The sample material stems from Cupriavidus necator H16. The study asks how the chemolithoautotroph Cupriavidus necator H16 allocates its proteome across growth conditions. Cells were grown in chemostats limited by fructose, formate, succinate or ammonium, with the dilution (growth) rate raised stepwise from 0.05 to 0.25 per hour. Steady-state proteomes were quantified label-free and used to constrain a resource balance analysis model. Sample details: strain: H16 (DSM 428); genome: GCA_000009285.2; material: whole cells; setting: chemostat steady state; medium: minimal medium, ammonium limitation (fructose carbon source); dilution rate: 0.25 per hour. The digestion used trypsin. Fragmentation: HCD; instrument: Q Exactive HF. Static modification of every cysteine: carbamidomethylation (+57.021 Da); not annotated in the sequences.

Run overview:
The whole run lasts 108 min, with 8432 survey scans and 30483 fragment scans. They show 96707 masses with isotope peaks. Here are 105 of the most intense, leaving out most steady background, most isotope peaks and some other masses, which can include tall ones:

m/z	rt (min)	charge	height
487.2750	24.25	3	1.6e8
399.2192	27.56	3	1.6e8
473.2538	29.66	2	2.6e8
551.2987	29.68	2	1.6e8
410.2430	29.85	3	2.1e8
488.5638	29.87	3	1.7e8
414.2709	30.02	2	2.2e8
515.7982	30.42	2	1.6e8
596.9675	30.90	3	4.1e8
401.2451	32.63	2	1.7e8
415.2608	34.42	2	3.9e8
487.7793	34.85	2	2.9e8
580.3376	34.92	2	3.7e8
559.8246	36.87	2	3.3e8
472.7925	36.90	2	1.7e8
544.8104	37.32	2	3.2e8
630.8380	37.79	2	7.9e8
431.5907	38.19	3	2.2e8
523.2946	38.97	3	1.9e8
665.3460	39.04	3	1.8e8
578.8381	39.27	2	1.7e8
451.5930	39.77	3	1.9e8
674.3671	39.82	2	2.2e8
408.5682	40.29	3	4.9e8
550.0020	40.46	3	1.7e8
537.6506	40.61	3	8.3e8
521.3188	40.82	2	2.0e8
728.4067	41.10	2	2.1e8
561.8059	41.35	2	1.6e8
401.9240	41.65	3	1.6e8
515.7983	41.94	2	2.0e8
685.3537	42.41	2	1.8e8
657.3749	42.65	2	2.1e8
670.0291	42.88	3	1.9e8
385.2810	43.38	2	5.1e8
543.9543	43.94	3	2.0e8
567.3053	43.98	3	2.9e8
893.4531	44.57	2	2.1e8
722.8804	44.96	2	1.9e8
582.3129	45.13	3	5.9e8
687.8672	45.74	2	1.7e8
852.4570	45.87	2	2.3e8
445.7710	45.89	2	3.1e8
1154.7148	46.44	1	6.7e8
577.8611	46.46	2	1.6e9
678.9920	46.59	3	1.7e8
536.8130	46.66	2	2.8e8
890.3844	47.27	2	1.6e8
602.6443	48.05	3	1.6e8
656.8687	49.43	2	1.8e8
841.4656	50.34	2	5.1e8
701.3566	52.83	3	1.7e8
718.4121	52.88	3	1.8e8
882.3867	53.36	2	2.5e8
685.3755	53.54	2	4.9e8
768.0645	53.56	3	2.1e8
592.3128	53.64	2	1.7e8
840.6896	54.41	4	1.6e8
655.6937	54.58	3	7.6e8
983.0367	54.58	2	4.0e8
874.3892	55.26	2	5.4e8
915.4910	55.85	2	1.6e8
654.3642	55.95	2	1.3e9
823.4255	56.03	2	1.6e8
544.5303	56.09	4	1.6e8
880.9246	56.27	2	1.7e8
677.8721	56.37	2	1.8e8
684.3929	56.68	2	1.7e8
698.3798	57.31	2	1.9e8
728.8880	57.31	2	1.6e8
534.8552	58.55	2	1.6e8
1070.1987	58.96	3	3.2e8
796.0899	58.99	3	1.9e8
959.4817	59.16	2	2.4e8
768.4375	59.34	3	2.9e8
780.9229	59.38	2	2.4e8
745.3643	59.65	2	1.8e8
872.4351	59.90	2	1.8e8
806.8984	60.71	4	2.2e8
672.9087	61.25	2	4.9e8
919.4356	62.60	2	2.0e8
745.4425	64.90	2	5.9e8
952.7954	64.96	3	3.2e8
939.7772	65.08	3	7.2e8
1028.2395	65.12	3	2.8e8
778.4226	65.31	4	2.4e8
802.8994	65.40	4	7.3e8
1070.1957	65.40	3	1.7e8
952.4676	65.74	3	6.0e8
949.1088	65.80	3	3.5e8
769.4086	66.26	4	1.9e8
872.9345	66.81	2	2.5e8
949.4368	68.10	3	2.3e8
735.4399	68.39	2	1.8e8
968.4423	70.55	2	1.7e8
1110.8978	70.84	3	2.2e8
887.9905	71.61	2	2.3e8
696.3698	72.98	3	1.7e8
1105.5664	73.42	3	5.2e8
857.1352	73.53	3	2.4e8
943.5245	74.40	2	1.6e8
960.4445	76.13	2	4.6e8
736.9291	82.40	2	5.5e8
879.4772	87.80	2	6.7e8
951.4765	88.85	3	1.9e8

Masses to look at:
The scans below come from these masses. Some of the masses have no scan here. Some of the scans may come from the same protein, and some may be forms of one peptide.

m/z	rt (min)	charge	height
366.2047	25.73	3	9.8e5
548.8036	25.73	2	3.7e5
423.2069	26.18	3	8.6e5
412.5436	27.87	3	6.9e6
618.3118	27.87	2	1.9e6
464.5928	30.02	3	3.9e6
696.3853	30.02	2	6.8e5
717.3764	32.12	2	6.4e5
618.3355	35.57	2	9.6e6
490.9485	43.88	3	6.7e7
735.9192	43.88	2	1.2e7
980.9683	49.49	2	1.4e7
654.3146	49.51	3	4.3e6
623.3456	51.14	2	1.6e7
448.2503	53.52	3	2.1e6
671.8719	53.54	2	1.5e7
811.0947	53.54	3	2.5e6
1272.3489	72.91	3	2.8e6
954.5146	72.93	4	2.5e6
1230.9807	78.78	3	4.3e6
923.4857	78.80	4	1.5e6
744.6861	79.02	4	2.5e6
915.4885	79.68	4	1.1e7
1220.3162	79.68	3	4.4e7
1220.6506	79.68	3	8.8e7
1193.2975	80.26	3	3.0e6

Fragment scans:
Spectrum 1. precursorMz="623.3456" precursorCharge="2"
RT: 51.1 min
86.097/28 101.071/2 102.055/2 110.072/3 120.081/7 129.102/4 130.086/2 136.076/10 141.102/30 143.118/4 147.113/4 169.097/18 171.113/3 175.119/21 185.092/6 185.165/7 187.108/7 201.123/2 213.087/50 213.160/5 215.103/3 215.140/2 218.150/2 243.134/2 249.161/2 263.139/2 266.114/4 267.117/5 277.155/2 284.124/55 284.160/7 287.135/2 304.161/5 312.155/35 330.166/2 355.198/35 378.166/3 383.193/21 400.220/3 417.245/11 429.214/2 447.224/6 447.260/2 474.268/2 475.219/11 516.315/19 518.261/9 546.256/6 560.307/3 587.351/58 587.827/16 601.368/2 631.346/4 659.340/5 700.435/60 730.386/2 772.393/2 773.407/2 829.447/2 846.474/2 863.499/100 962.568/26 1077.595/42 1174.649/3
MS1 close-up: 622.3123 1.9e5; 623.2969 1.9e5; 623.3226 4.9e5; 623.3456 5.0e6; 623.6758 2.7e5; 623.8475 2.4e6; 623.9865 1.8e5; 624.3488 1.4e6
Top hit: APDVYLAVLER
Posterior probability: 0.99
From: Protein CbbY, chromosomal (cbbYC, P40119) (or a close relative)
Labelled peaks: 86.10 [imm L/I], 102.06 [imm E], 136.08 [imm Y], 141.10 [a2], 143.12 [internal-AV-CO], 169.10 [b2], 171.11 [internal-AV], 175.12 [y1], 185.09 [internal-PD-CO], 185.17 [internal-VL-CO], 187.11 [internal-DV-CO], 213.09 [internal-PD], 213.16 [internal-VL], 215.10 [internal-DV], 215.14 [internal-LE-CO], 243.13 [internal-LE], 249.16 [internal-YL-CO], 263.14 [internal-VY], 266.11 [b3-H2O], 277.16 [internal-YL], 284.12 [b3], 287.14 [y2-NH3], 304.16 [y2], 312.16 [internal-PDV], 355.20 [a4], 378.17 [internal-DVY], 383.19 [b4], 400.22 [y3-NH3], 417.25 [y3], 447.26 [internal-VYLA], 475.22 [internal-PDVY], 516.32 [y4], 518.26 [a5], 546.26 [b5], 587.35 [y5], 587.83 [y10++], 631.35 [a6], 659.34 [b6], 700.44 [y6], 829.45 [b8], 846.47 [y7-NH3], 863.50 [y7], 962.57 [y8], 1077.60 [y9], 1174.65 [y10]

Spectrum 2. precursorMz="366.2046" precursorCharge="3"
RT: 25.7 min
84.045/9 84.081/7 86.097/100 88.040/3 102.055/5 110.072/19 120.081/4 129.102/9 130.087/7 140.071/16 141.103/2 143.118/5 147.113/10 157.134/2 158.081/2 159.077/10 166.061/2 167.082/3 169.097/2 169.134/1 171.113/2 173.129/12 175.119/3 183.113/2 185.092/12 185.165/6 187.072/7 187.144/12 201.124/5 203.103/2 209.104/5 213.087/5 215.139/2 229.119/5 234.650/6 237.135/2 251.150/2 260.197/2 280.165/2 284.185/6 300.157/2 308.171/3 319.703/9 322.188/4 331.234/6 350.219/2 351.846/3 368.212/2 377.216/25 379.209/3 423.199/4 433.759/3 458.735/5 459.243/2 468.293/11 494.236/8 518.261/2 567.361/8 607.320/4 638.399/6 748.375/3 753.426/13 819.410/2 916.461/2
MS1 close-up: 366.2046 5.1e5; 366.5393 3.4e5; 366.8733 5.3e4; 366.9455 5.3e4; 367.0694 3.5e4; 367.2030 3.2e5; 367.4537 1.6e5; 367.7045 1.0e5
Top hit: ETIDAVHAIK
Posterior probability: 0.99
From: Protein CbbY, chromosomal (cbbYC, P40119) (or a close relative)
Labelled peaks: 84.05 [imm E-H2O], 84.08 [imm K-NH3], 86.10 [imm L/I], 88.04 [imm D], 102.06 [a1], 110.07 [imm H], 129.10 [y1-H2O], 130.09 [y1-NH3], 143.12 [internal-AV-CO], 147.11 [y1], 159.08 [internal-DA-CO], 171.11 [internal-AV], 187.07 [internal-DA], 187.14 [internal-TI-CO], 201.12 [internal-ID-CO], 203.10 [a2], 209.10 [internal-HA], 213.09 [b2-H2O], 215.14 [internal-TI], 229.12 [internal-ID], 234.65 [y4++], 237.14 [internal-VH], 260.20 [y2], 284.19 [y5++], 300.16 [internal-IDA], 308.17 [internal-AVH], 319.70 [y6++], 322.19 [internal-HAI], 331.23 [y3], 368.21 [y7-H2O++], 377.22 [y7++], 379.21 [internal-AVHA], 423.20 [internal-DAVH], 433.76 [y8++], 468.29 [y4], 567.36 [y5], 638.40 [y6], 753.43 [y7]

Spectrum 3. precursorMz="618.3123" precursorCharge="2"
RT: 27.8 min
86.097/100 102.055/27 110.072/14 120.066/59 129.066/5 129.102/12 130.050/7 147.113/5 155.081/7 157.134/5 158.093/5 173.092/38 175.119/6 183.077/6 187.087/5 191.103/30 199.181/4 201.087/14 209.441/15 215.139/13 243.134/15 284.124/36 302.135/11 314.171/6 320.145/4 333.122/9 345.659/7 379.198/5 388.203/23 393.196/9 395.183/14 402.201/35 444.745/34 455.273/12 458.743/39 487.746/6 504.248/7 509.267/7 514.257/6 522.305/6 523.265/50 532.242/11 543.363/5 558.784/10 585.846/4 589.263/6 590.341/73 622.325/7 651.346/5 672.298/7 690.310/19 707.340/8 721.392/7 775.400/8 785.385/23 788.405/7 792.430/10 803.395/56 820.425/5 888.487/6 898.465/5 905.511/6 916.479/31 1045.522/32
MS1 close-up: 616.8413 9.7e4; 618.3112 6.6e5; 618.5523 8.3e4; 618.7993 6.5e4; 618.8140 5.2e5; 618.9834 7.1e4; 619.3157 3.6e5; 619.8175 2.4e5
Top hit: AWHHGTLIEAT
Posterior probability: 0.99
From: Protein CbbY, chromosomal (cbbYC, P40119) (or a close relative)
Labelled peaks: 86.10 [imm L/I], 102.06 [y1-H2O], 110.07 [imm H], 120.07 [y1], 173.09 [y2-H2O], 183.08 [internal-EA-H2O], 191.10 [y2], 201.09 [internal-EA], 215.14 [internal-TL], 243.13 [internal-IE], 302.14 [y3-H2O], 314.17 [internal-IEA], 320.15 [y3], 345.66 [b6++], 393.20 [b7-H2O++], 395.18 [b3], 402.20 [b7++], 458.74 [b8++], 504.25 [a4], 514.26 [b9-H2O++], 523.27 [b9++], 532.24 [b4], 558.78 [b10++], 589.26 [b5], 672.30 [b6-H2O], 690.31 [b6], 775.40 [a7], 785.39 [b7-H2O], 803.40 [b7], 888.49 [a8], 898.47 [b8-H2O], 916.48 [b8], 1045.52 [b9]

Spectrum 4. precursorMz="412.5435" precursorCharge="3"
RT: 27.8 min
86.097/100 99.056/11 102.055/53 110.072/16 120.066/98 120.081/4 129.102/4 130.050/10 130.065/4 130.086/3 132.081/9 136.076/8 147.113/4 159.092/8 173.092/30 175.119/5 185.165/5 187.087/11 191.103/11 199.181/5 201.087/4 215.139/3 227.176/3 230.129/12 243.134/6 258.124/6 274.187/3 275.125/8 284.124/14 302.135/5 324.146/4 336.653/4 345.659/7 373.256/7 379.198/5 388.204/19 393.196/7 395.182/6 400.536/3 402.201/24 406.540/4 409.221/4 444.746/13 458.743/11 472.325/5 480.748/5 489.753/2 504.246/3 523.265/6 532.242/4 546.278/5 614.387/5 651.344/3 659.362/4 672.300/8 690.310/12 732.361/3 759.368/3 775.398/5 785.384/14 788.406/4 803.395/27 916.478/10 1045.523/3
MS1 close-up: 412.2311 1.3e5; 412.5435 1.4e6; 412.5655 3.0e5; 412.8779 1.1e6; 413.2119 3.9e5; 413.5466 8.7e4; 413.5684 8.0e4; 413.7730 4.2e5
The same neutral mass as scan 3, in a different charge state and at about the same time. The peaks in common include that scan's b7, b7++, b8, b8++, b9, b9++, y1 and y2.
Top hit: AWHHGTLIEAT
Posterior probability: 0.99
From: Protein CbbY, chromosomal (cbbYC, P40119) (or a close relative)
Labelled peaks: 86.10 [imm L/I], 102.06 [y1-H2O], 110.07 [imm H], 120.07 [y1], 159.09 [imm W], 173.09 [y2-H2O], 191.10 [y2], 199.18 [internal-LI-CO], 201.09 [internal-EA], 215.14 [internal-TL], 227.18 [internal-LI], 230.13 [a2], 243.13 [internal-IE], 258.12 [b2], 275.13 [internal-HH], 302.14 [y3-H2O], 324.15 [internal-WH], 336.65 [b6-H2O++], 345.66 [b6++], 393.20 [b7-H2O++], 395.18 [b3], 402.20 [b7++], 406.54 [prec-H2O+++], 409.22 [internal-HGTL], 458.74 [b8++], 480.75 [y9-H2O++], 489.75 [y9++], 504.25 [a4], 523.27 [b9++], 532.24 [b4], 672.30 [b6-H2O], 690.31 [b6], 775.40 [a7], 785.38 [b7-H2O], 803.40 [b7], 916.48 [b8], 1045.52 [b9]

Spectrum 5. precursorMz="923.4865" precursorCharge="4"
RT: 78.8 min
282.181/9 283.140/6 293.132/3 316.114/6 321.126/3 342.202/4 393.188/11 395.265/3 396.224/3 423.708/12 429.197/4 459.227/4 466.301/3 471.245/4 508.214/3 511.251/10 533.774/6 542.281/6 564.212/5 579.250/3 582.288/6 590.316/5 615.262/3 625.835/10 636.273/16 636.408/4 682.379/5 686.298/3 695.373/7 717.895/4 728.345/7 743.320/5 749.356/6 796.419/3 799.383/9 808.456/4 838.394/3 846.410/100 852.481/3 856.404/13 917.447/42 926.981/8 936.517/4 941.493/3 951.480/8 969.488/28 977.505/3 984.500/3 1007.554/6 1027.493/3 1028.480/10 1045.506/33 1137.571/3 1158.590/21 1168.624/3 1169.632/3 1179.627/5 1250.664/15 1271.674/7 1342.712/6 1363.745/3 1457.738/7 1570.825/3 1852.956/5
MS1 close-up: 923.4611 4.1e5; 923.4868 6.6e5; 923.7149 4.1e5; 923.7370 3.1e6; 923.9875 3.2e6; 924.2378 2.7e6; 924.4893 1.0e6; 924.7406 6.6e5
Top hit: LIDEAGEAGLPLAIATTTTPANLDALLQAPLGADW[Dioxidation]R
Posterior probability: 0.90
From: Protein CbbY, chromosomal (cbbYC, P40119)
Labelled peaks: 282.18 [internal-PLA], 283.14 [internal-PAN], 316.11 [internal-DEA], 342.20 [b3], 393.19 [y2], 395.27 [internal-LPLA], 396.22 [internal-PANL], 423.71 [y7++], 429.20 [internal-IDEA], 459.23 [y8++], 466.30 [internal-PLAIA], 471.25 [b4], 508.21 [y3], 511.25 [internal-PANLD], 542.28 [b5], 579.25 [y4], 582.29 [internal-PANLDA], 636.27 [y5], 728.35 [b7], 749.36 [y6], 799.38 [b8], 838.39 [b9-H2O], 846.41 [y7], 856.40 [b9], 917.45 [y8], 926.98 [y17++], 941.49 [a10], 951.48 [b10-H2O], 969.49 [b10], 977.51 [y18++], 1027.49 [y9-H2O], 1028.48 [y9-NH3], 1045.51 [y9], 1158.59 [y10], 1179.63 [b12], 1250.66 [b13], 1271.67 [y11], 1342.71 [y12], 1363.75 [b14], 1457.74 [y13], 1570.83 [y14], 1852.96 [y17]

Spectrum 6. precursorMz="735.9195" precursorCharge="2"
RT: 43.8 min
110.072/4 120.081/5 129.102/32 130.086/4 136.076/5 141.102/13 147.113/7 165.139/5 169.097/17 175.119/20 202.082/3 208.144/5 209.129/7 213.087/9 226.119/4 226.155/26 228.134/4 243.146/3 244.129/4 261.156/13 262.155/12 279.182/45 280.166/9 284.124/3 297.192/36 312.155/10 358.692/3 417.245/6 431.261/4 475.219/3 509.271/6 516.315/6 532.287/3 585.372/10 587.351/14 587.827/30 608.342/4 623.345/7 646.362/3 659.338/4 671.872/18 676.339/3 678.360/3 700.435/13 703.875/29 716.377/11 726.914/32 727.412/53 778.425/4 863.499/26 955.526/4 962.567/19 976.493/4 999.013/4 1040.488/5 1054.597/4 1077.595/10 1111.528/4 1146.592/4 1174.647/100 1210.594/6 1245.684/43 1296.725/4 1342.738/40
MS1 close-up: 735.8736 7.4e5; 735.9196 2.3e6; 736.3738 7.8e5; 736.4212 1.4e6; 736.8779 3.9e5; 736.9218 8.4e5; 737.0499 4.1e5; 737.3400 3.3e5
Compared with scan 1, the neutral mass is about 225.15 Da heavier. Shared peaks include scan 1's y4, y5, y6, y7, y8, y9, y10 and y10++. Shifted by that mass: that scan's b3 to 509.27 (b5 here), b4 to 608.34 (b6 here), b8 to 1054.60 (b10 here).
Top hit: KPAPDVYLAVLER
Posterior probability: 0.99
From: Protein CbbY, chromosomal (cbbYC, P40119) (or a close relative)
Labelled peaks: 136.08 [imm Y], 141.10 [internal-PA-CO], 169.10 [internal-PA], 175.12 [y1], 208.14 [b2-H2O], 209.13 [b2-NH3], 213.09 [internal-PD], 226.16 [b2], 279.18 [b3-H2O], 280.17 [b3-NH3], 284.12 [internal-APD], 297.19 [b3], 312.16 [internal-PDV], 417.25 [y3], 475.22 [internal-PDVY], 509.27 [b5], 516.32 [y4], 587.35 [y5], 587.83 [y10++], 608.34 [b6], 623.35 [y11++], 659.34 [internal-PDVYLA], 671.87 [y12++], 700.44 [y6], 726.91 [prec-H2O++], 727.41 [prec-NH3++], 863.50 [y7], 955.53 [b9], 962.57 [y8], 1054.60 [b10], 1077.60 [y9], 1174.65 [y10], 1245.68 [y11], 1296.73 [b12], 1342.74 [y12]
Likely also present: DRFLFVM[Oxidation]DAVNK (2+), giving 147.11 [y1], 261.16 [y2], 431.26 [y4], 532.29 [b4], 778.43 [b6], 1040.49 [b8], 1111.53 [b9], 1210.59 [b10]

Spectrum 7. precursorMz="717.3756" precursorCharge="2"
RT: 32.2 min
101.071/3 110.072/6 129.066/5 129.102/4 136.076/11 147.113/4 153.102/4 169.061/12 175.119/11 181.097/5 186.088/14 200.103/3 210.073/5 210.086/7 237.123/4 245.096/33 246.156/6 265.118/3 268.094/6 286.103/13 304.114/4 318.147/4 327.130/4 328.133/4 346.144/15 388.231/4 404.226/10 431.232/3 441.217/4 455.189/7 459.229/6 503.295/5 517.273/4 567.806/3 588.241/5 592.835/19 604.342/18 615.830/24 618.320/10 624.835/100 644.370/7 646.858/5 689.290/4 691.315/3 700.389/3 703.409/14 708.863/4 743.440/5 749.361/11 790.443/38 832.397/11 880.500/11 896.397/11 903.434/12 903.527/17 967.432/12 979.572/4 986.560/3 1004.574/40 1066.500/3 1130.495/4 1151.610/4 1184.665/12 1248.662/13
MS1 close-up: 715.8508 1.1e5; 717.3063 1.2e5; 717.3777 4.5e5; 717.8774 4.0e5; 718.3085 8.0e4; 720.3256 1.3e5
Top hit: GQPM[Oxidation]TLSVTVGTAR
Posterior probability: 0.99
From: Probable periplasmic serine endoprotease DegP-like (H16_B0159, Q0K4W4)
Labelled peaks: 101.07 [imm Q], 169.06 [b2-NH3], 175.12 [y1], 186.09 [b2], 245.10 [internal-PM[Oxidation]], 246.16 [y2], 328.13 [internal-PM[Oxidation]T-H2O], 346.14 [internal-PM[Oxidation]T], 404.23 [y4], 459.23 [internal-PM[Oxidation]TL], 503.30 [y5], 592.84 [y12-CH4SO++], 604.34 [y6], 615.83 [y12-H2O++], 624.84 [y12++], 703.41 [y7], 708.86 [prec-NH3++], 790.44 [y8], 903.53 [y9], 986.56 [y10-H2O], 1004.57 [y10], 1151.61 [y11], 1184.67 [y12-CH4SO], 1248.66 [y12]

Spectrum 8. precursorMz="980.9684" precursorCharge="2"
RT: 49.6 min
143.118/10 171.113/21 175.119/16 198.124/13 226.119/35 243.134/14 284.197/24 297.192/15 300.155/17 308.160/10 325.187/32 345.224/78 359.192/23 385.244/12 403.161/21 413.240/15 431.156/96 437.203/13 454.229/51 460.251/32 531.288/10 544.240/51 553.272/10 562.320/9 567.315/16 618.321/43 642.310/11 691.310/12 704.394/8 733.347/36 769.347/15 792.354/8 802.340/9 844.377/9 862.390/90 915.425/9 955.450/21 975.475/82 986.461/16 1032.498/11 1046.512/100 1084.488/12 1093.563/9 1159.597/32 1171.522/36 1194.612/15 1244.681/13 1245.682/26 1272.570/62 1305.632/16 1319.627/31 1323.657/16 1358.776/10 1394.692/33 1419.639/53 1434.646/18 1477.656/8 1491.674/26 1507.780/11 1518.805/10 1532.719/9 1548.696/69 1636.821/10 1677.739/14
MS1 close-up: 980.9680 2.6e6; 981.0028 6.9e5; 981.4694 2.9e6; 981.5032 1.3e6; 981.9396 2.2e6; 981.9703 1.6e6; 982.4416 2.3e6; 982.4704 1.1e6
Top hit: LGLEGGDCLAIEDSAN[Deamidated]GLR
Posterior probability: 0.99
From: Protein CbbY, chromosomal (cbbYC, P40119)
Labelled peaks: 143.12 [a2], 171.11 [b2], 175.12 [y1], 243.13 [internal-LE], 284.20 [b3], 300.16 [internal-GLE], 345.22 [y3], 385.24 [a4], 413.24 [b4], 460.25 [y4], 531.29 [y5], 618.32 [y6], 642.31 [b7], 733.35 [y7], 802.34 [b8], 844.38 [y8-H2O], 862.39 [y8], 915.43 [b9], 975.48 [y9], 986.46 [b10], 1046.51 [y10], 1159.60 [y11], 1319.63 [y12], 1434.65 [y13], 1491.67 [y14], 1548.70 [y15], 1677.74 [y16]

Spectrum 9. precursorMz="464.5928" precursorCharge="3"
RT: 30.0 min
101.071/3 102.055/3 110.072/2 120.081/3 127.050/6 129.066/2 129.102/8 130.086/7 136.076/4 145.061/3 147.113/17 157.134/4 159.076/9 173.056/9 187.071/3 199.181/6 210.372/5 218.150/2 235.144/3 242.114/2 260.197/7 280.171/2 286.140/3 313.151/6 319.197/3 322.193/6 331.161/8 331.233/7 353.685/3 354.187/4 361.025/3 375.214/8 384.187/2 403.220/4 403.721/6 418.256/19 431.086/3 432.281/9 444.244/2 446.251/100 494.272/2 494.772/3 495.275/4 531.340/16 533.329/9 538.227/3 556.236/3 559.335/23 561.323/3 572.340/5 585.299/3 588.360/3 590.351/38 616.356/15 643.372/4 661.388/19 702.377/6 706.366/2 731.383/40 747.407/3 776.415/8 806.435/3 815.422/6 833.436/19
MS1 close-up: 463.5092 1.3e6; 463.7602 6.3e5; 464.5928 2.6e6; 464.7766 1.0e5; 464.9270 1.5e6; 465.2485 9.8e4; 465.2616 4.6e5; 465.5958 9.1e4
Top hit: RFAAIGDAGTTAIK
Posterior probability: 0.99
From: Protein CbbY, chromosomal (cbbYC, P40119)
Labelled peaks: 101.07 [internal-AG-CO], 120.08 [imm F], 129.07 [internal-AG], 129.10 [y1-H2O], 130.09 [y1-NH3], 145.06 [internal-GD-CO], 147.11 [y1], 159.08 [internal-GT], 173.06 [internal-GD], 187.07 [internal-DA], 260.20 [y2], 280.17 [b5++], 286.14 [internal-IGD], 322.19 [y7-H2O++], 331.16 [internal-AGTT], 331.23 [y3], 375.21 [b3], 418.26 [a4], 432.28 [y4], 446.25 [b4], 531.34 [a5], 533.33 [y5], 559.34 [b5], 572.34 [y6-H2O], 588.36 [a6], 590.35 [y6], 616.36 [b6], 643.37 [y7-H2O], 661.39 [y7], 731.38 [b7], 776.42 [y8], 815.42 [y9-H2O], 833.44 [y9]

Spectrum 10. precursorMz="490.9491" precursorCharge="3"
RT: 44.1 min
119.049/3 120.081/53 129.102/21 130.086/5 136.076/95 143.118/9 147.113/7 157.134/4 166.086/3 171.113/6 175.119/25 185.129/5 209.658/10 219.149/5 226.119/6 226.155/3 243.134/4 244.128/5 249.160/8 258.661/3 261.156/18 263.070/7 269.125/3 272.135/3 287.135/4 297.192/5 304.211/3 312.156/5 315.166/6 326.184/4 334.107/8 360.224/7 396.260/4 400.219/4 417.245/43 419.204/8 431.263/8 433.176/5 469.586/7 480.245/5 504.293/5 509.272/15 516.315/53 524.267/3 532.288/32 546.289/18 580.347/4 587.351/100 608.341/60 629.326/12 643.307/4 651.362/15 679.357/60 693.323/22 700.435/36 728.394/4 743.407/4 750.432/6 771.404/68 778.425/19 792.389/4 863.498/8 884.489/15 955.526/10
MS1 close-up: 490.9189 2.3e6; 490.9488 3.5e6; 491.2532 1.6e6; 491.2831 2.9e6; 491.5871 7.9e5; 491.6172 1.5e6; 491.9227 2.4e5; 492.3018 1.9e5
The same neutral mass as scan 6, in a different charge state and at about the same time. Shared peaks include that scan's b6, b9, y1, y3, y4, y5, y6 and y7.
Top hit: KPAPDVYLAVLER
Posterior probability: 0.99
From: Protein CbbY, chromosomal (cbbYC, P40119) (or a close relative)
Labelled peaks: 136.08 [imm Y], 143.12 [internal-AV-CO], 157.13 [internal-LA-CO], 171.11 [internal-AV], 175.12 [y1], 185.13 [internal-LA], 226.16 [b2], 243.13 [internal-LE], 258.66 [y4++], 287.14 [y2-NH3], 297.19 [b3], 312.16 [internal-PDV], 400.22 [y3-NH3], 417.25 [y3], 480.25 [internal-PAPDV], 509.27 [b5], 516.32 [y4], 580.35 [a6], 587.35 [y5], 608.34 [b6], 643.31 [internal-PAPDVY], 700.44 [y6], 743.41 [a7], 771.40 [b7], 863.50 [y7], 884.49 [b8], 955.53 [b9]
Likely also present: DRFLFVM[Oxidation]DAVNK (3+), giving 147.11 [y1], 261.16 [y2], 272.14 [b2], 360.22 [y3], 419.20 [b3], 431.26 [y4], 532.29 [b4], 546.29 [y5], 679.36 [b5], 693.32 [y6], 778.43 [b6], 792.39 [y7]

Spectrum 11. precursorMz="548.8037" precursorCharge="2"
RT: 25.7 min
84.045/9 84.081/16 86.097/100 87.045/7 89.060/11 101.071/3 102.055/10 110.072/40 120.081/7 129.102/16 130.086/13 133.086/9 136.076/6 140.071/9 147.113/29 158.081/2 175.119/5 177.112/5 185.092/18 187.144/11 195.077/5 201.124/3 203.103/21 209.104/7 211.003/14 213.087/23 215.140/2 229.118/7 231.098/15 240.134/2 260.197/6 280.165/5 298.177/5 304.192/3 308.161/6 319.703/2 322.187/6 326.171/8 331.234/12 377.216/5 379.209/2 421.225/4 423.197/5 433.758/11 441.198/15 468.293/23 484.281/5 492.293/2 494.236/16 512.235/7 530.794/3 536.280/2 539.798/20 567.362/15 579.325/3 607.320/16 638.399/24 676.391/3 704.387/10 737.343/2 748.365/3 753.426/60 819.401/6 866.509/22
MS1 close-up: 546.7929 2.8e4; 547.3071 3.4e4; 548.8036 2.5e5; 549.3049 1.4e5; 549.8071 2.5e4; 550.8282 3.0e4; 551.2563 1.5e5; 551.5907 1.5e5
The same neutral mass as scan 2, in a different charge state and at about the same time. Recurring here: that scan's y3, y4, y5, y6, y6++, y7, y7++ and y8++.
Top hit: ETIDAVHAIK
Posterior probability: 0.99
From: Protein CbbY, chromosomal (cbbYC, P40119) (or a close relative)
Labelled peaks: 84.05 [imm E-H2O], 84.08 [imm K-NH3], 86.10 [imm L/I], 102.06 [a1], 110.07 [imm H], 129.10 [y1-H2O], 130.09 [y1-NH3], 147.11 [y1], 187.14 [internal-TI-CO], 201.12 [internal-ID-CO], 203.10 [a2], 209.10 [internal-HA], 213.09 [b2-H2O], 215.14 [internal-TI], 229.12 [internal-ID], 231.10 [b2], 260.20 [y2], 319.70 [y6++], 322.19 [internal-HAI], 326.17 [b3-H2O], 331.23 [y3], 377.22 [y7++], 379.21 [internal-AVHA], 423.20 [internal-DAVH], 433.76 [y8++], 441.20 [b4-H2O], 468.29 [y4], 484.28 [y9++], 512.24 [b5-H2O], 539.80 [prec-H2O++], 567.36 [y5], 638.40 [y6], 748.37 [b7-H2O], 753.43 [y7], 819.40 [b8-H2O], 866.51 [y8]

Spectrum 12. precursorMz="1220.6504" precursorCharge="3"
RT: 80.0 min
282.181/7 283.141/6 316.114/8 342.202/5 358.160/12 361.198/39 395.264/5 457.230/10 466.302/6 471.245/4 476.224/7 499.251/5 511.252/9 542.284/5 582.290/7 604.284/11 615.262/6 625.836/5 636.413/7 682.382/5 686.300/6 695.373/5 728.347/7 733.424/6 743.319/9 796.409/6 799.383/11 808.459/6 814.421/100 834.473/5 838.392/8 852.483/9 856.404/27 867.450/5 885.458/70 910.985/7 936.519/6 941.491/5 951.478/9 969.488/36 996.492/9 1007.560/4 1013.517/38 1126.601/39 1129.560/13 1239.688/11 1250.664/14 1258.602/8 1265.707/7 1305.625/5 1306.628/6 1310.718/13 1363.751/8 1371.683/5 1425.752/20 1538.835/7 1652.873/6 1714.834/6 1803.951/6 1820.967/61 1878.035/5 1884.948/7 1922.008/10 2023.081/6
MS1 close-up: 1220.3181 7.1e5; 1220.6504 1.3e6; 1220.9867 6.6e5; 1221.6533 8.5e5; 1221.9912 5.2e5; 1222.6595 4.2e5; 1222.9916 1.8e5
Top hit: LIDEAGEAGLPLAIATTTTPANLDALLQAPLGADWR picked at isotope +1
Posterior probability: 0.99
From: Protein CbbY, chromosomal (cbbYC, P40119)
Labelled peaks: 282.18 [internal-PLA], 283.14 [internal-PAN], 316.11 [internal-DEA], 342.20 [b3], 358.16 [internal-IDE], 361.20 [y2], 395.26 [internal-LPLA], 466.30 [internal-PLAIA], 471.25 [b4], 476.22 [y3], 511.25 [internal-PANLD], 542.28 [b5], 582.29 [internal-PANLDA], 604.28 [y5], 728.35 [b7], 796.41 [y7-H2O], 799.38 [b8], 814.42 [y7], 838.39 [b9-H2O], 856.40 [b9], 867.45 [y8-H2O], 885.46 [y8], 910.99 [y17++], 941.49 [a10], 951.48 [b10-H2O], 969.49 [b10], 996.49 [y9-NH3], 1013.52 [y9], 1126.60 [y10], 1239.69 [y11], 1250.66 [b13], 1310.72 [y12], 1363.75 [b14], 1425.75 [y13], 1538.84 [y14], 1652.87 [y15], 1803.95 [y17-NH3], 1820.97 [y17], 1922.01 [y18]

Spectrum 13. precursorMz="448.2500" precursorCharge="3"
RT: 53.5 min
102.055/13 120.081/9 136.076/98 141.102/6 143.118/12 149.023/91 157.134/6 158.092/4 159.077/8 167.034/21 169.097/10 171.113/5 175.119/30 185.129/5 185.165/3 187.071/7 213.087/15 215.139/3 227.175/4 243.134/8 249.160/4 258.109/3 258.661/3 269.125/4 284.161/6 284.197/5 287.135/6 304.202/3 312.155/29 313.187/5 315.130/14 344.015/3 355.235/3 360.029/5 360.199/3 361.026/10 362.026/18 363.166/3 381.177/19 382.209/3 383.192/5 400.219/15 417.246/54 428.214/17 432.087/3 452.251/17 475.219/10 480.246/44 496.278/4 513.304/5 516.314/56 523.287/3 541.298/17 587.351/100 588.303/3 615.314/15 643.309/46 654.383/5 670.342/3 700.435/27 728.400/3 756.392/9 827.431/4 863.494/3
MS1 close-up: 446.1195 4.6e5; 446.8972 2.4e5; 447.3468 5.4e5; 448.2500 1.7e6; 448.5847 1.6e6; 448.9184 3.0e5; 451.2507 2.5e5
Compared with scan 1, the neutral mass is about 97.05 Da heavier. Shared peaks include scan 1's y1, y3, y4, y5, y6 and y7. Shifted by that mass: scan 1's b3 to 381.18 (b4 here), b4 to 480.25 (b5 here), b5 to 643.31 (b6 here), b6 to 756.39 (b7 here).
Top hit: PAPDVYLAVLER
Posterior probability: 0.99
From: Protein CbbY, chromosomal (cbbYC, P40119) (or a close relative)
Labelled peaks: 102.06 [imm E], 136.08 [imm Y], 141.10 [a2], 143.12 [internal-AV-CO], 157.13 [internal-LA-CO], 158.09 [y1-NH3], 169.10 [b2], 171.11 [internal-AV], 175.12 [y1], 185.13 [internal-LA], 213.09 [internal-PD], 215.14 [internal-LE-CO], 243.13 [internal-LE], 258.66 [y4++], 284.20 [internal-LAV], 287.14 [y2-NH3], 312.16 [internal-PDV], 363.17 [b4-H2O], 381.18 [b4], 383.19 [internal-APDV], 400.22 [y3-NH3], 417.25 [y3], 452.25 [a5], 475.22 [internal-PDVY], 480.25 [b5], 516.31 [y4], 587.35 [y5], 588.30 [internal-PDVYL], 615.31 [a6], 643.31 [b6], 700.44 [y6], 728.40 [a7], 756.39 [b7], 827.43 [b8], 863.49 [y7]

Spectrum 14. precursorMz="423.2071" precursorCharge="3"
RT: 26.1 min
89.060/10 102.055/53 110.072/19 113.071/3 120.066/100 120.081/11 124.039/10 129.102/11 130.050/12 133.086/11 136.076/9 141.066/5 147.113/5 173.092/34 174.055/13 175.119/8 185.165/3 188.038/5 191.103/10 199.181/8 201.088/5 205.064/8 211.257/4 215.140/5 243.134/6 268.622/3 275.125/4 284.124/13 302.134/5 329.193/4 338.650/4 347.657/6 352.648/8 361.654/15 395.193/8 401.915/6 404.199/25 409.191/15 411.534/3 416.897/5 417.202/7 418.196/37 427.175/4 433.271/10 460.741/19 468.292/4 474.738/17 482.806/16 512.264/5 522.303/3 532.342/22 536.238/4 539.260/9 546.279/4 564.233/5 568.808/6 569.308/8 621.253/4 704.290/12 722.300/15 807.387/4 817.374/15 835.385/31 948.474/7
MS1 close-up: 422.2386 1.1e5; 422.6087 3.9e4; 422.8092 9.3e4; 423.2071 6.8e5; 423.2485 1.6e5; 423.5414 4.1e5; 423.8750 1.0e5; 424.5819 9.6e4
Against scan 3, this peptide measures about 31.99 Da heavier. Recurring here: scan 3's y1 and y2. Shifted by that mass, divided by the ion's charge: scan 3's b3 to 427.18, b4 to 564.23, b5 to 621.25, b6 to 722.30, b6++ to 361.65.
Top hit: AW[Dioxidation]HHGTLIEAT
Posterior probability: 0.85
Alternatives: anything else (0.15)
From: Protein CbbY, chromosomal (cbbYC, P40119) (or a close relative)
Labelled peaks: 102.06 [y1-H2O], 110.07 [imm H], 120.07 [y1], 173.09 [y2-H2O], 191.10 [y2], 201.09 [internal-EA], 215.14 [internal-TL], 243.13 [internal-IE], 275.13 [internal-HH], 302.13 [y3-H2O], 352.65 [b6-H2O++], 361.65 [b6++], 409.19 [b7-H2O++], 417.20 [prec-H2O+++], 418.20 [b7++], 427.18 [b3], 474.74 [b8++], 536.24 [a4], 539.26 [b9++], 564.23 [b4], 621.25 [b5], 704.29 [b6-H2O], 722.30 [b6], 807.39 [a7], 817.37 [b7-H2O], 835.39 [b7], 948.47 [b8]

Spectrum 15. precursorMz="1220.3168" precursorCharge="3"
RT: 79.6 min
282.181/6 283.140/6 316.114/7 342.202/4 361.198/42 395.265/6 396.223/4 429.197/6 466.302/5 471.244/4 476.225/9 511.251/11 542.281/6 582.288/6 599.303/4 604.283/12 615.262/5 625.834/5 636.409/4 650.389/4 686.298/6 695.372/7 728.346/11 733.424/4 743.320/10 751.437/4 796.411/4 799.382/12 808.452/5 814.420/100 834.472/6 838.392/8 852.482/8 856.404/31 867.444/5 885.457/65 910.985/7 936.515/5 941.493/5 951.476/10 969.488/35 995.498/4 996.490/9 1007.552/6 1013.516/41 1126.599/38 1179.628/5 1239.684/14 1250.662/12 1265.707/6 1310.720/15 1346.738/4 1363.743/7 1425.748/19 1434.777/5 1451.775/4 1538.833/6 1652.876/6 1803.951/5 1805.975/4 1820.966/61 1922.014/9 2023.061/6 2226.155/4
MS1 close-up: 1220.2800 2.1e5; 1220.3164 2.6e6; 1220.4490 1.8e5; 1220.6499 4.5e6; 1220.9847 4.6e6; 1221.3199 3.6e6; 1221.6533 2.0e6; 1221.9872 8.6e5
Against scan 5, the neutral mass is about 31.99 Da lighter. The peaks in common include scan 5's b5, b7, b8, b9, b10, b12, b13 and b14. Shifted by that mass: scan 5's y2 to 361.20, y3 to 476.23, y5 to 604.28, y7 to 814.42, y8 to 885.46.
Top hit: LIDEAGEAGLPLAIATTTTPANLDALLQAPLGADWR
Posterior probability: 0.99
From: Protein CbbY, chromosomal (cbbYC, P40119)
Labelled peaks: 282.18 [internal-PLA], 283.14 [internal-PAN], 316.11 [internal-DEA], 342.20 [b3], 361.20 [y2], 395.27 [internal-LPLA], 396.22 [internal-PANL], 429.20 [internal-IDEA], 466.30 [internal-PLAIA], 471.24 [b4], 476.23 [y3], 511.25 [internal-PANLD], 542.28 [b5], 582.29 [internal-PANLDA], 599.30 [b6], 604.28 [y5], 728.35 [b7], 796.41 [y7-H2O], 799.38 [b8], 814.42 [y7], 838.39 [b9-H2O], 856.40 [b9], 867.44 [y8-H2O], 885.46 [y8], 910.99 [y17++], 941.49 [a10], 951.48 [b10-H2O], 969.49 [b10], 995.50 [y9-H2O], 996.49 [y9-NH3], 1013.52 [y9], 1126.60 [y10], 1179.63 [b12], 1239.68 [y11], 1250.66 [b13], 1310.72 [y12], 1363.74 [b14], 1425.75 [y13], 1434.78 [b15], 1538.83 [y14], 1652.88 [y15], 1803.95 [y17-NH3], 1820.97 [y17], 1922.01 [y18], 2023.06 [y19]

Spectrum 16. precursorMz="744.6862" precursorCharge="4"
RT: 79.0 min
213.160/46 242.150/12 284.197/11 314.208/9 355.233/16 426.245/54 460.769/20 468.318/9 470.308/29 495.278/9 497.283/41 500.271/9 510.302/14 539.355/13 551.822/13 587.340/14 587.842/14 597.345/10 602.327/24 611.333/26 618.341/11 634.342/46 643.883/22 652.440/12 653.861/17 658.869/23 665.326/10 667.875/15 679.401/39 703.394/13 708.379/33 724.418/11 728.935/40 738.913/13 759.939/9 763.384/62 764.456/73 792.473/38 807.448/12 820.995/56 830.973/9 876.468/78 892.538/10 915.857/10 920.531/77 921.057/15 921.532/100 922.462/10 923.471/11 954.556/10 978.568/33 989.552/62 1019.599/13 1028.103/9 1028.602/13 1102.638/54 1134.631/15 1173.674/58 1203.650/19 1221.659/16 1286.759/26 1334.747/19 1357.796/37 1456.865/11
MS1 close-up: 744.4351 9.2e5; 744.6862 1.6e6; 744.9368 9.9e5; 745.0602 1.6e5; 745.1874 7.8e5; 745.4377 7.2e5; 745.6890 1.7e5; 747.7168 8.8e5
Top hit: LVTRPPGAQVDSLLAVALALLLEHAPGPR picked at isotope +1
Posterior probability: 0.99
From: 16S rRNA (Cytosine(967)-C(5))-methyltransferase RsmB (sun2, Q0K5G8)
Labelled peaks: 213.16 [b2], 242.15 [internal-AVA], 284.20 [internal-LAV], 314.21 [b3], 355.23 [internal-LAVA], 426.25 [y4], 460.77 [b9++], 470.31 [b4], 495.28 [y9++], 497.28 [y5], 510.30 [b10++], 551.82 [y10++], 587.34 [y11++], 587.84 [y11++ isotope], 602.33 [b12-H2O++], 611.33 [b12++], 634.34 [y6], 643.88 [y12++], 658.87 [b13-H2O++], 667.88 [b13++], 679.40 [y13++], 724.42 [b14++], 728.94 [y14++], 759.94 [b15++], 763.38 [y7], 764.46 [y15++], 792.47 [b8], 821.00 [y16++], 876.47 [y8], 892.54 [a9], 920.53 [b9], 921.06 [y18++], 921.53 [y27+++], 954.56 [y28+++], 978.57 [y19++], 989.55 [y9], 1019.60 [b10], 1028.10 [y20++], 1028.60 [y20++ isotope], 1102.64 [y10], 1134.63 [b11], 1173.67 [y11], 1203.65 [b12-H2O], 1221.66 [b12], 1286.76 [y12], 1334.75 [b13], 1357.80 [y13], 1456.87 [y14]

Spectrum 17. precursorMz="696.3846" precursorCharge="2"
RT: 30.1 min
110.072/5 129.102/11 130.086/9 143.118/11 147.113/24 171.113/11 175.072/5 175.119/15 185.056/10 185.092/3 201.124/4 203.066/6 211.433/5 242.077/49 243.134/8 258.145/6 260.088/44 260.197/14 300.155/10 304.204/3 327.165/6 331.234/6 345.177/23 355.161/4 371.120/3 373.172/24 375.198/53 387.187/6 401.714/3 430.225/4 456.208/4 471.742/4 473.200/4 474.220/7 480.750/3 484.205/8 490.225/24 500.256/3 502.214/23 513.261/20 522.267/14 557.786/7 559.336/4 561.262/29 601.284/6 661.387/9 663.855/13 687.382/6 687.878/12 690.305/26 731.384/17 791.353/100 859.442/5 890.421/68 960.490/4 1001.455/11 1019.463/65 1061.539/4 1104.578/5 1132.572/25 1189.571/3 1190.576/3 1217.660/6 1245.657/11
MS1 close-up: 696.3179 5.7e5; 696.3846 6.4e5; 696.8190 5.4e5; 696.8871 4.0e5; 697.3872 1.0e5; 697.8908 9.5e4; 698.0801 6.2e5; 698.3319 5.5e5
The same neutral mass as scan 9, in a different charge state and at about the same time. Shared peaks include that scan's b5, b7, y1, y2, y3 and y7.
Top hit: RFAAIGDAGTTAIK
Posterior probability: 0.99
From: Protein CbbY, chromosomal (cbbYC, P40119)
Labelled peaks: 129.10 [y1-H2O], 130.09 [y1-NH3], 147.11 [y1], 260.20 [y2], 331.23 [y3], 401.71 [b8++], 430.23 [b9++], 471.74 [b10-H2O++], 480.75 [b10++], 522.27 [b11-H2O++], 557.79 [b12-H2O++], 559.34 [b5], 661.39 [y7], 687.38 [prec-H2O++], 687.88 [prec-NH3++], 731.38 [b7], 859.44 [b9], 960.49 [b10], 1061.54 [b11], 1104.58 [a12], 1132.57 [b12], 1217.66 [y13-H2O], 1245.66 [b13]

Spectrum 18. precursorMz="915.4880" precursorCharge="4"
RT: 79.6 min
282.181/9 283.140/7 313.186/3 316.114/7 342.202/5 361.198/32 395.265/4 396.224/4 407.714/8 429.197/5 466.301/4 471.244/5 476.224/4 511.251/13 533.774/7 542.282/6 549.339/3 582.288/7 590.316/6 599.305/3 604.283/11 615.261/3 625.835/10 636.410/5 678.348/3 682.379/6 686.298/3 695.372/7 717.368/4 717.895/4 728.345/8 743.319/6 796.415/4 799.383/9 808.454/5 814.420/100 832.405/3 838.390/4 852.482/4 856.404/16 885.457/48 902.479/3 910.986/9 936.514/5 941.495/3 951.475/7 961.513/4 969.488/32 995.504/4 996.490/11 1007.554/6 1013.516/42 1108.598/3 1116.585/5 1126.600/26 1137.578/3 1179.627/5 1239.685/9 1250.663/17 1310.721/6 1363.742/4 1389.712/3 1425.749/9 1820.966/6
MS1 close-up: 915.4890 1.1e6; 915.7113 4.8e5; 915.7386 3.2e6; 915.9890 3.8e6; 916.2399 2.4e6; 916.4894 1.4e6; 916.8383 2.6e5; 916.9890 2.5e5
Same neutral mass as scan 15, at another charge and at about the same time. Shared peaks include scan 15's y8, y9, y10, y11, y12, y13, y17 and y17++.
Top hit: LIDEAGEAGLPLAIATTTTPANLDALLQAPLGADWR
Posterior probability: 0.99
From: Protein CbbY, chromosomal (cbbYC, P40119)
Labelled peaks: 282.18 [internal-PLA], 283.14 [internal-PAN], 313.19 [internal-LQA], 316.11 [internal-DEA], 342.20 [b3], 361.20 [y2], 395.27 [internal-LPLA], 396.22 [internal-PANL], 407.71 [y7++], 429.20 [internal-IDEA], 466.30 [internal-PLAIA], 471.24 [b4], 476.22 [y3], 511.25 [internal-PANLD], 542.28 [b5], 582.29 [internal-PANLDA], 599.31 [b6], 604.28 [y5], 717.37 [y6], 728.35 [b7], 796.42 [y7-H2O], 799.38 [b8], 814.42 [y7], 838.39 [b9-H2O], 856.40 [b9], 885.46 [y8], 902.48 [y17-NH3++], 910.99 [y17++], 941.50 [a10], 951.48 [b10-H2O], 961.51 [y18++], 969.49 [b10], 995.50 [y9-H2O], 996.49 [y9-NH3], 1013.52 [y9], 1108.60 [y10-H2O], 1126.60 [y10], 1179.63 [b12], 1239.69 [y11], 1250.66 [b13], 1310.72 [y12], 1363.74 [b14], 1425.75 [y13], 1820.97 [y17]

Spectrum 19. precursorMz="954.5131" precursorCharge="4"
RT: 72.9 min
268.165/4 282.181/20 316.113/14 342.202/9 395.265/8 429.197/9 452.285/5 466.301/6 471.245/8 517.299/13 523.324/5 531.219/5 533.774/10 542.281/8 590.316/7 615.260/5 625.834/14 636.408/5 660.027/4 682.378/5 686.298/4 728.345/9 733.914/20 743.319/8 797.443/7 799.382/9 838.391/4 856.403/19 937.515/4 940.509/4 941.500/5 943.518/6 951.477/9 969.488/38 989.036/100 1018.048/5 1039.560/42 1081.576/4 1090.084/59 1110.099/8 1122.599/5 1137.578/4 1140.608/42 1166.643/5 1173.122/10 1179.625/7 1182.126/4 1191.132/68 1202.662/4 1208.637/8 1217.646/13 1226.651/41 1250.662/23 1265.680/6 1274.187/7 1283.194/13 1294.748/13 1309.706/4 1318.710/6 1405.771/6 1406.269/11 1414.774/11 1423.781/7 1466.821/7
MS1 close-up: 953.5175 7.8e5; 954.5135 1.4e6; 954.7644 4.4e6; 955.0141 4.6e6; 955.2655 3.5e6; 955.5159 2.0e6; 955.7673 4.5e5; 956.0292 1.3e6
Relative to scan 15, this peptide measures about 156.09 Da heavier. Recurring here: scan 15's b4, b5, b7, b8, b9, b10, b12 and b13. Shifted by that mass, divided by the ion's charge: scan 15's y2 to 517.30 (y3 here), y12 to 1466.82 (y13 here), y17++ to 989.04 (y18++ here).
Top hit: LIDEAGEAGLPLAIATTTTPANLDALLQAPLGADWRR
Posterior probability: 0.99
From: Protein CbbY, chromosomal (cbbYC, P40119)
Labelled peaks: 268.17 [internal-GLP], 282.18 [internal-PLA], 316.11 [internal-DEA], 342.20 [b3], 395.27 [internal-LPLA], 429.20 [internal-IDEA], 466.30 [internal-PLAIA], 471.25 [b4], 517.30 [y3], 542.28 [b5], 728.35 [b7], 733.91 [y13++], 799.38 [b8], 838.39 [b9-H2O], 856.40 [b9], 940.51 [y17++], 951.48 [b10-H2O], 969.49 [b10], 989.04 [y18++], 1039.56 [y19++], 1081.58 [y20-NH3++], 1090.08 [y20++], 1140.61 [y21++], 1179.63 [b12], 1182.13 [y22-H2O++], 1191.13 [y22++], 1217.65 [y23-H2O++], 1226.65 [y23++], 1250.66 [b13], 1265.68 [y11-NH3], 1274.19 [y24-H2O++], 1283.19 [y24++], 1309.71 [y25-H2O++], 1318.71 [y25++], 1414.77 [y27-H2O++], 1423.78 [y27++], 1466.82 [y13]

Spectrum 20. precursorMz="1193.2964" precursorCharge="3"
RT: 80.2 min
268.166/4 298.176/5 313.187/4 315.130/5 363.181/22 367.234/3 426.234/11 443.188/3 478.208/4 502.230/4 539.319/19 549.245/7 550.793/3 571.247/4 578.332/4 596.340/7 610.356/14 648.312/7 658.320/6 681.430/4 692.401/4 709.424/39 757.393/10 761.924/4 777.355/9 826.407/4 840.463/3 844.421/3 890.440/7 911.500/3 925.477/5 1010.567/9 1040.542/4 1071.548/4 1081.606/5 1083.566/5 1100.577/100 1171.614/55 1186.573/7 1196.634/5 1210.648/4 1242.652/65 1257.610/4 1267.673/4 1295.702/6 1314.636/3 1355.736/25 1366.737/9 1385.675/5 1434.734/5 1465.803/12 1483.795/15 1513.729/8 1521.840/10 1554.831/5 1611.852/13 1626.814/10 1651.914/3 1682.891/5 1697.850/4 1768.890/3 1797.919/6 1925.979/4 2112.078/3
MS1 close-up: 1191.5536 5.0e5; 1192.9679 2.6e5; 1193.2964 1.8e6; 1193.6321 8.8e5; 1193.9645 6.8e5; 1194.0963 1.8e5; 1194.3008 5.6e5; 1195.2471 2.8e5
Top hit: AVPVTQLPGFAEGVVSVQDAGAQLAAPLLEVADGMR picked at isotope +1
Posterior probability: 0.99
From: 16S rRNA (Cytosine(967)-C(5))-methyltransferase RsmB (sun2, Q0K5G8)
Labelled peaks: 268.17 [b3], 298.18 [internal-PVT], 313.19 [internal-AQL], 315.13 [internal-QDA], 363.18 [y3], 367.23 [b4], 426.23 [internal-PVTQ], 478.21 [y4], 502.23 [internal-PGFAE], 539.32 [internal-PVTQL], 549.25 [y5], 550.79 [y10++], 578.33 [b6-H2O], 596.34 [b6], 648.31 [y6], 681.43 [a7], 692.40 [b7-NH3], 709.42 [b7], 777.36 [y7], 890.44 [y8], 1010.57 [b10], 1081.61 [b11], 1100.58 [y10], 1171.61 [y11], 1210.65 [b12], 1242.65 [y12], 1267.67 [b13], 1355.74 [y13], 1366.74 [b14], 1434.73 [y29++], 1465.80 [b15], 1483.80 [y14], 1554.83 [y15], 1611.85 [y16], 1651.91 [b17], 1682.89 [y17], 1797.92 [y18], 1925.98 [y19], 2112.08 [y21]

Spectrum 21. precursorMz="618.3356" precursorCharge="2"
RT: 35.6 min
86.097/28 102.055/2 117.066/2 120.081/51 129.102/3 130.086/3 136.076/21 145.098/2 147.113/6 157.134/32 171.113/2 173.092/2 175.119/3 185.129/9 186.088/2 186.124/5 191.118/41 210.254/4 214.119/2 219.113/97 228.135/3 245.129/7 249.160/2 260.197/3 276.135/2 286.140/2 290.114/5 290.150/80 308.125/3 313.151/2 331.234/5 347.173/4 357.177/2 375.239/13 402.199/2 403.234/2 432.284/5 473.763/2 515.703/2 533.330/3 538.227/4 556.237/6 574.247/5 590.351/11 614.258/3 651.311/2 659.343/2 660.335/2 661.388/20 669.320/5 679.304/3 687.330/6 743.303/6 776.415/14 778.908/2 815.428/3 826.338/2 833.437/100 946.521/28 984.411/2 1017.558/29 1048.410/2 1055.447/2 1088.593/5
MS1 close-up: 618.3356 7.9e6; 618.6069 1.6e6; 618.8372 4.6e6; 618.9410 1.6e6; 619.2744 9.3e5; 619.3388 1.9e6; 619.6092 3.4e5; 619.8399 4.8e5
Against scan 17, this peptide measures about 156.10 Da lighter. Recurring here: that scan's y1, y2, y3 and y7. Moved by the same mass: scan 17's b5 to 403.23 (b4 here).
Top hit: FAAIGDAGTTAIK
Posterior probability: 0.99
From: Protein CbbY, chromosomal (cbbYC, P40119)
Labelled peaks: 86.10 [imm L/I], 120.08 [imm F], 129.10 [y1-H2O], 130.09 [y1-NH3], 145.10 [internal-TA-CO], 147.11 [y1], 157.13 [internal-AI-CO], 171.11 [internal-IG], 173.09 [internal-TA], 185.13 [internal-AI], 191.12 [a2], 219.11 [b2], 260.20 [y2], 286.14 [internal-IGD], 290.15 [b3], 331.23 [y3], 357.18 [internal-AIGD], 375.24 [a4], 403.23 [b4], 432.28 [y4], 473.76 [y10++], 533.33 [y5], 590.35 [y6], 661.39 [y7], 776.42 [y8], 815.43 [y9-H2O], 833.44 [y9], 946.52 [y10], 1017.56 [y11], 1088.59 [y12]
Likely also present: GSYLNVTAGTM[Oxidation]EEM[Oxidation]YR (3+), giving 175.12 [y1], 308.13 [b3], 614.26 [y4], 743.30 [y5], 1048.41 [y8]

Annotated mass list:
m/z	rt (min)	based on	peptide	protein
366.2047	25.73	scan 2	ETIDAVHAIK	cbbYC (or a close relative)
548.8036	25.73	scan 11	ETIDAVHAIK	cbbYC (or a close relative)
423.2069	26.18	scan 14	AW[Dioxidation]HHGTLIEAT	cbbYC (or a close relative)
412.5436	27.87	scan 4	AWHHGTLIEAT	cbbYC (or a close relative)
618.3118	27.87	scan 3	AWHHGTLIEAT	cbbYC (or a close relative)
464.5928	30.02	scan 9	RFAAIGDAGTTAIK	cbbYC
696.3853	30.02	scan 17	RFAAIGDAGTTAIK	cbbYC
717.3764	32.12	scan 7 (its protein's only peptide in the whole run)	GQPM[Oxidation]TLSVTVGTAR	Probable periplasmic serine endoprotease DegP-like (Q0K4W4) (rests on one peptide)
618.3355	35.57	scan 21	FAAIGDAGTTAIK	cbbYC
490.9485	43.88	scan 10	KPAPDVYLAVLER	cbbYC (or a close relative)
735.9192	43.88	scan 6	KPAPDVYLAVLER	cbbYC (or a close relative)
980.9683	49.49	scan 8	LGLEGGDCLAIEDSAN[Deamidated]GLR	cbbYC
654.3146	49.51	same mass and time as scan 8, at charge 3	LGLEGGDCLAIEDSAN[Deamidated]GLR	cbbYC
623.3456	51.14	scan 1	APDVYLAVLER	cbbYC (or a close relative)
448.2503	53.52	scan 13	PAPDVYLAVLER	cbbYC (or a close relative)
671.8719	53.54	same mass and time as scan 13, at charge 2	PAPDVYLAVLER	cbbYC (or a close relative)
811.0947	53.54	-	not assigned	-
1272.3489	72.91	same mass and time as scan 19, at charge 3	LIDEAGEAGLPLAIATTTTPANLDALLQAPLGADWRR	cbbYC
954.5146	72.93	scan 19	LIDEAGEAGLPLAIATTTTPANLDALLQAPLGADWRR	cbbYC
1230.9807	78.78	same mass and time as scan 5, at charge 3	LIDEAGEAGLPLAIATTTTPANLDALLQAPLGADW[Dioxidation]R	cbbYC
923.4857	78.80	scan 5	LIDEAGEAGLPLAIATTTTPANLDALLQAPLGADW[Dioxidation]R	cbbYC
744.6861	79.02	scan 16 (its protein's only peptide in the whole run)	LVTRPPGAQVDSLLAVALALLLEHAPGPR picked at isotope +1	sun2 (rests on one peptide)
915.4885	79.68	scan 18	LIDEAGEAGLPLAIATTTTPANLDALLQAPLGADWR	cbbYC
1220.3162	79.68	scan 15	LIDEAGEAGLPLAIATTTTPANLDALLQAPLGADWR	cbbYC
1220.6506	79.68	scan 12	LIDEAGEAGLPLAIATTTTPANLDALLQAPLGADWR picked at isotope +1	cbbYC
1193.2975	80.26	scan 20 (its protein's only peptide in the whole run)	AVPVTQLPGFAEGVVSVQDAGAQLAAPLLEVADGMR picked at isotope +1	sun2 (rests on one peptide)

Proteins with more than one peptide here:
- Scans 1, 2, 3, 4, 5, 6, 8, 9, 10, 11, 12, 13, 14, 15, 17, 18, 19 and 21: 10 peptides of Protein CbbY, chromosomal (cbbYC, P40119). These scans cover residues 73-82, 104-186 and 244-254 of its 254 residues. 5 of the peptides could also come from a close relative.
- Scans 16 and 20: 2 peptides of 16S rRNA (Cytosine(967)-C(5))-methyltransferase RsmB (sun2, Q0K5G8). These scans cover residues 74-102 and 236-271 of its 466 residues.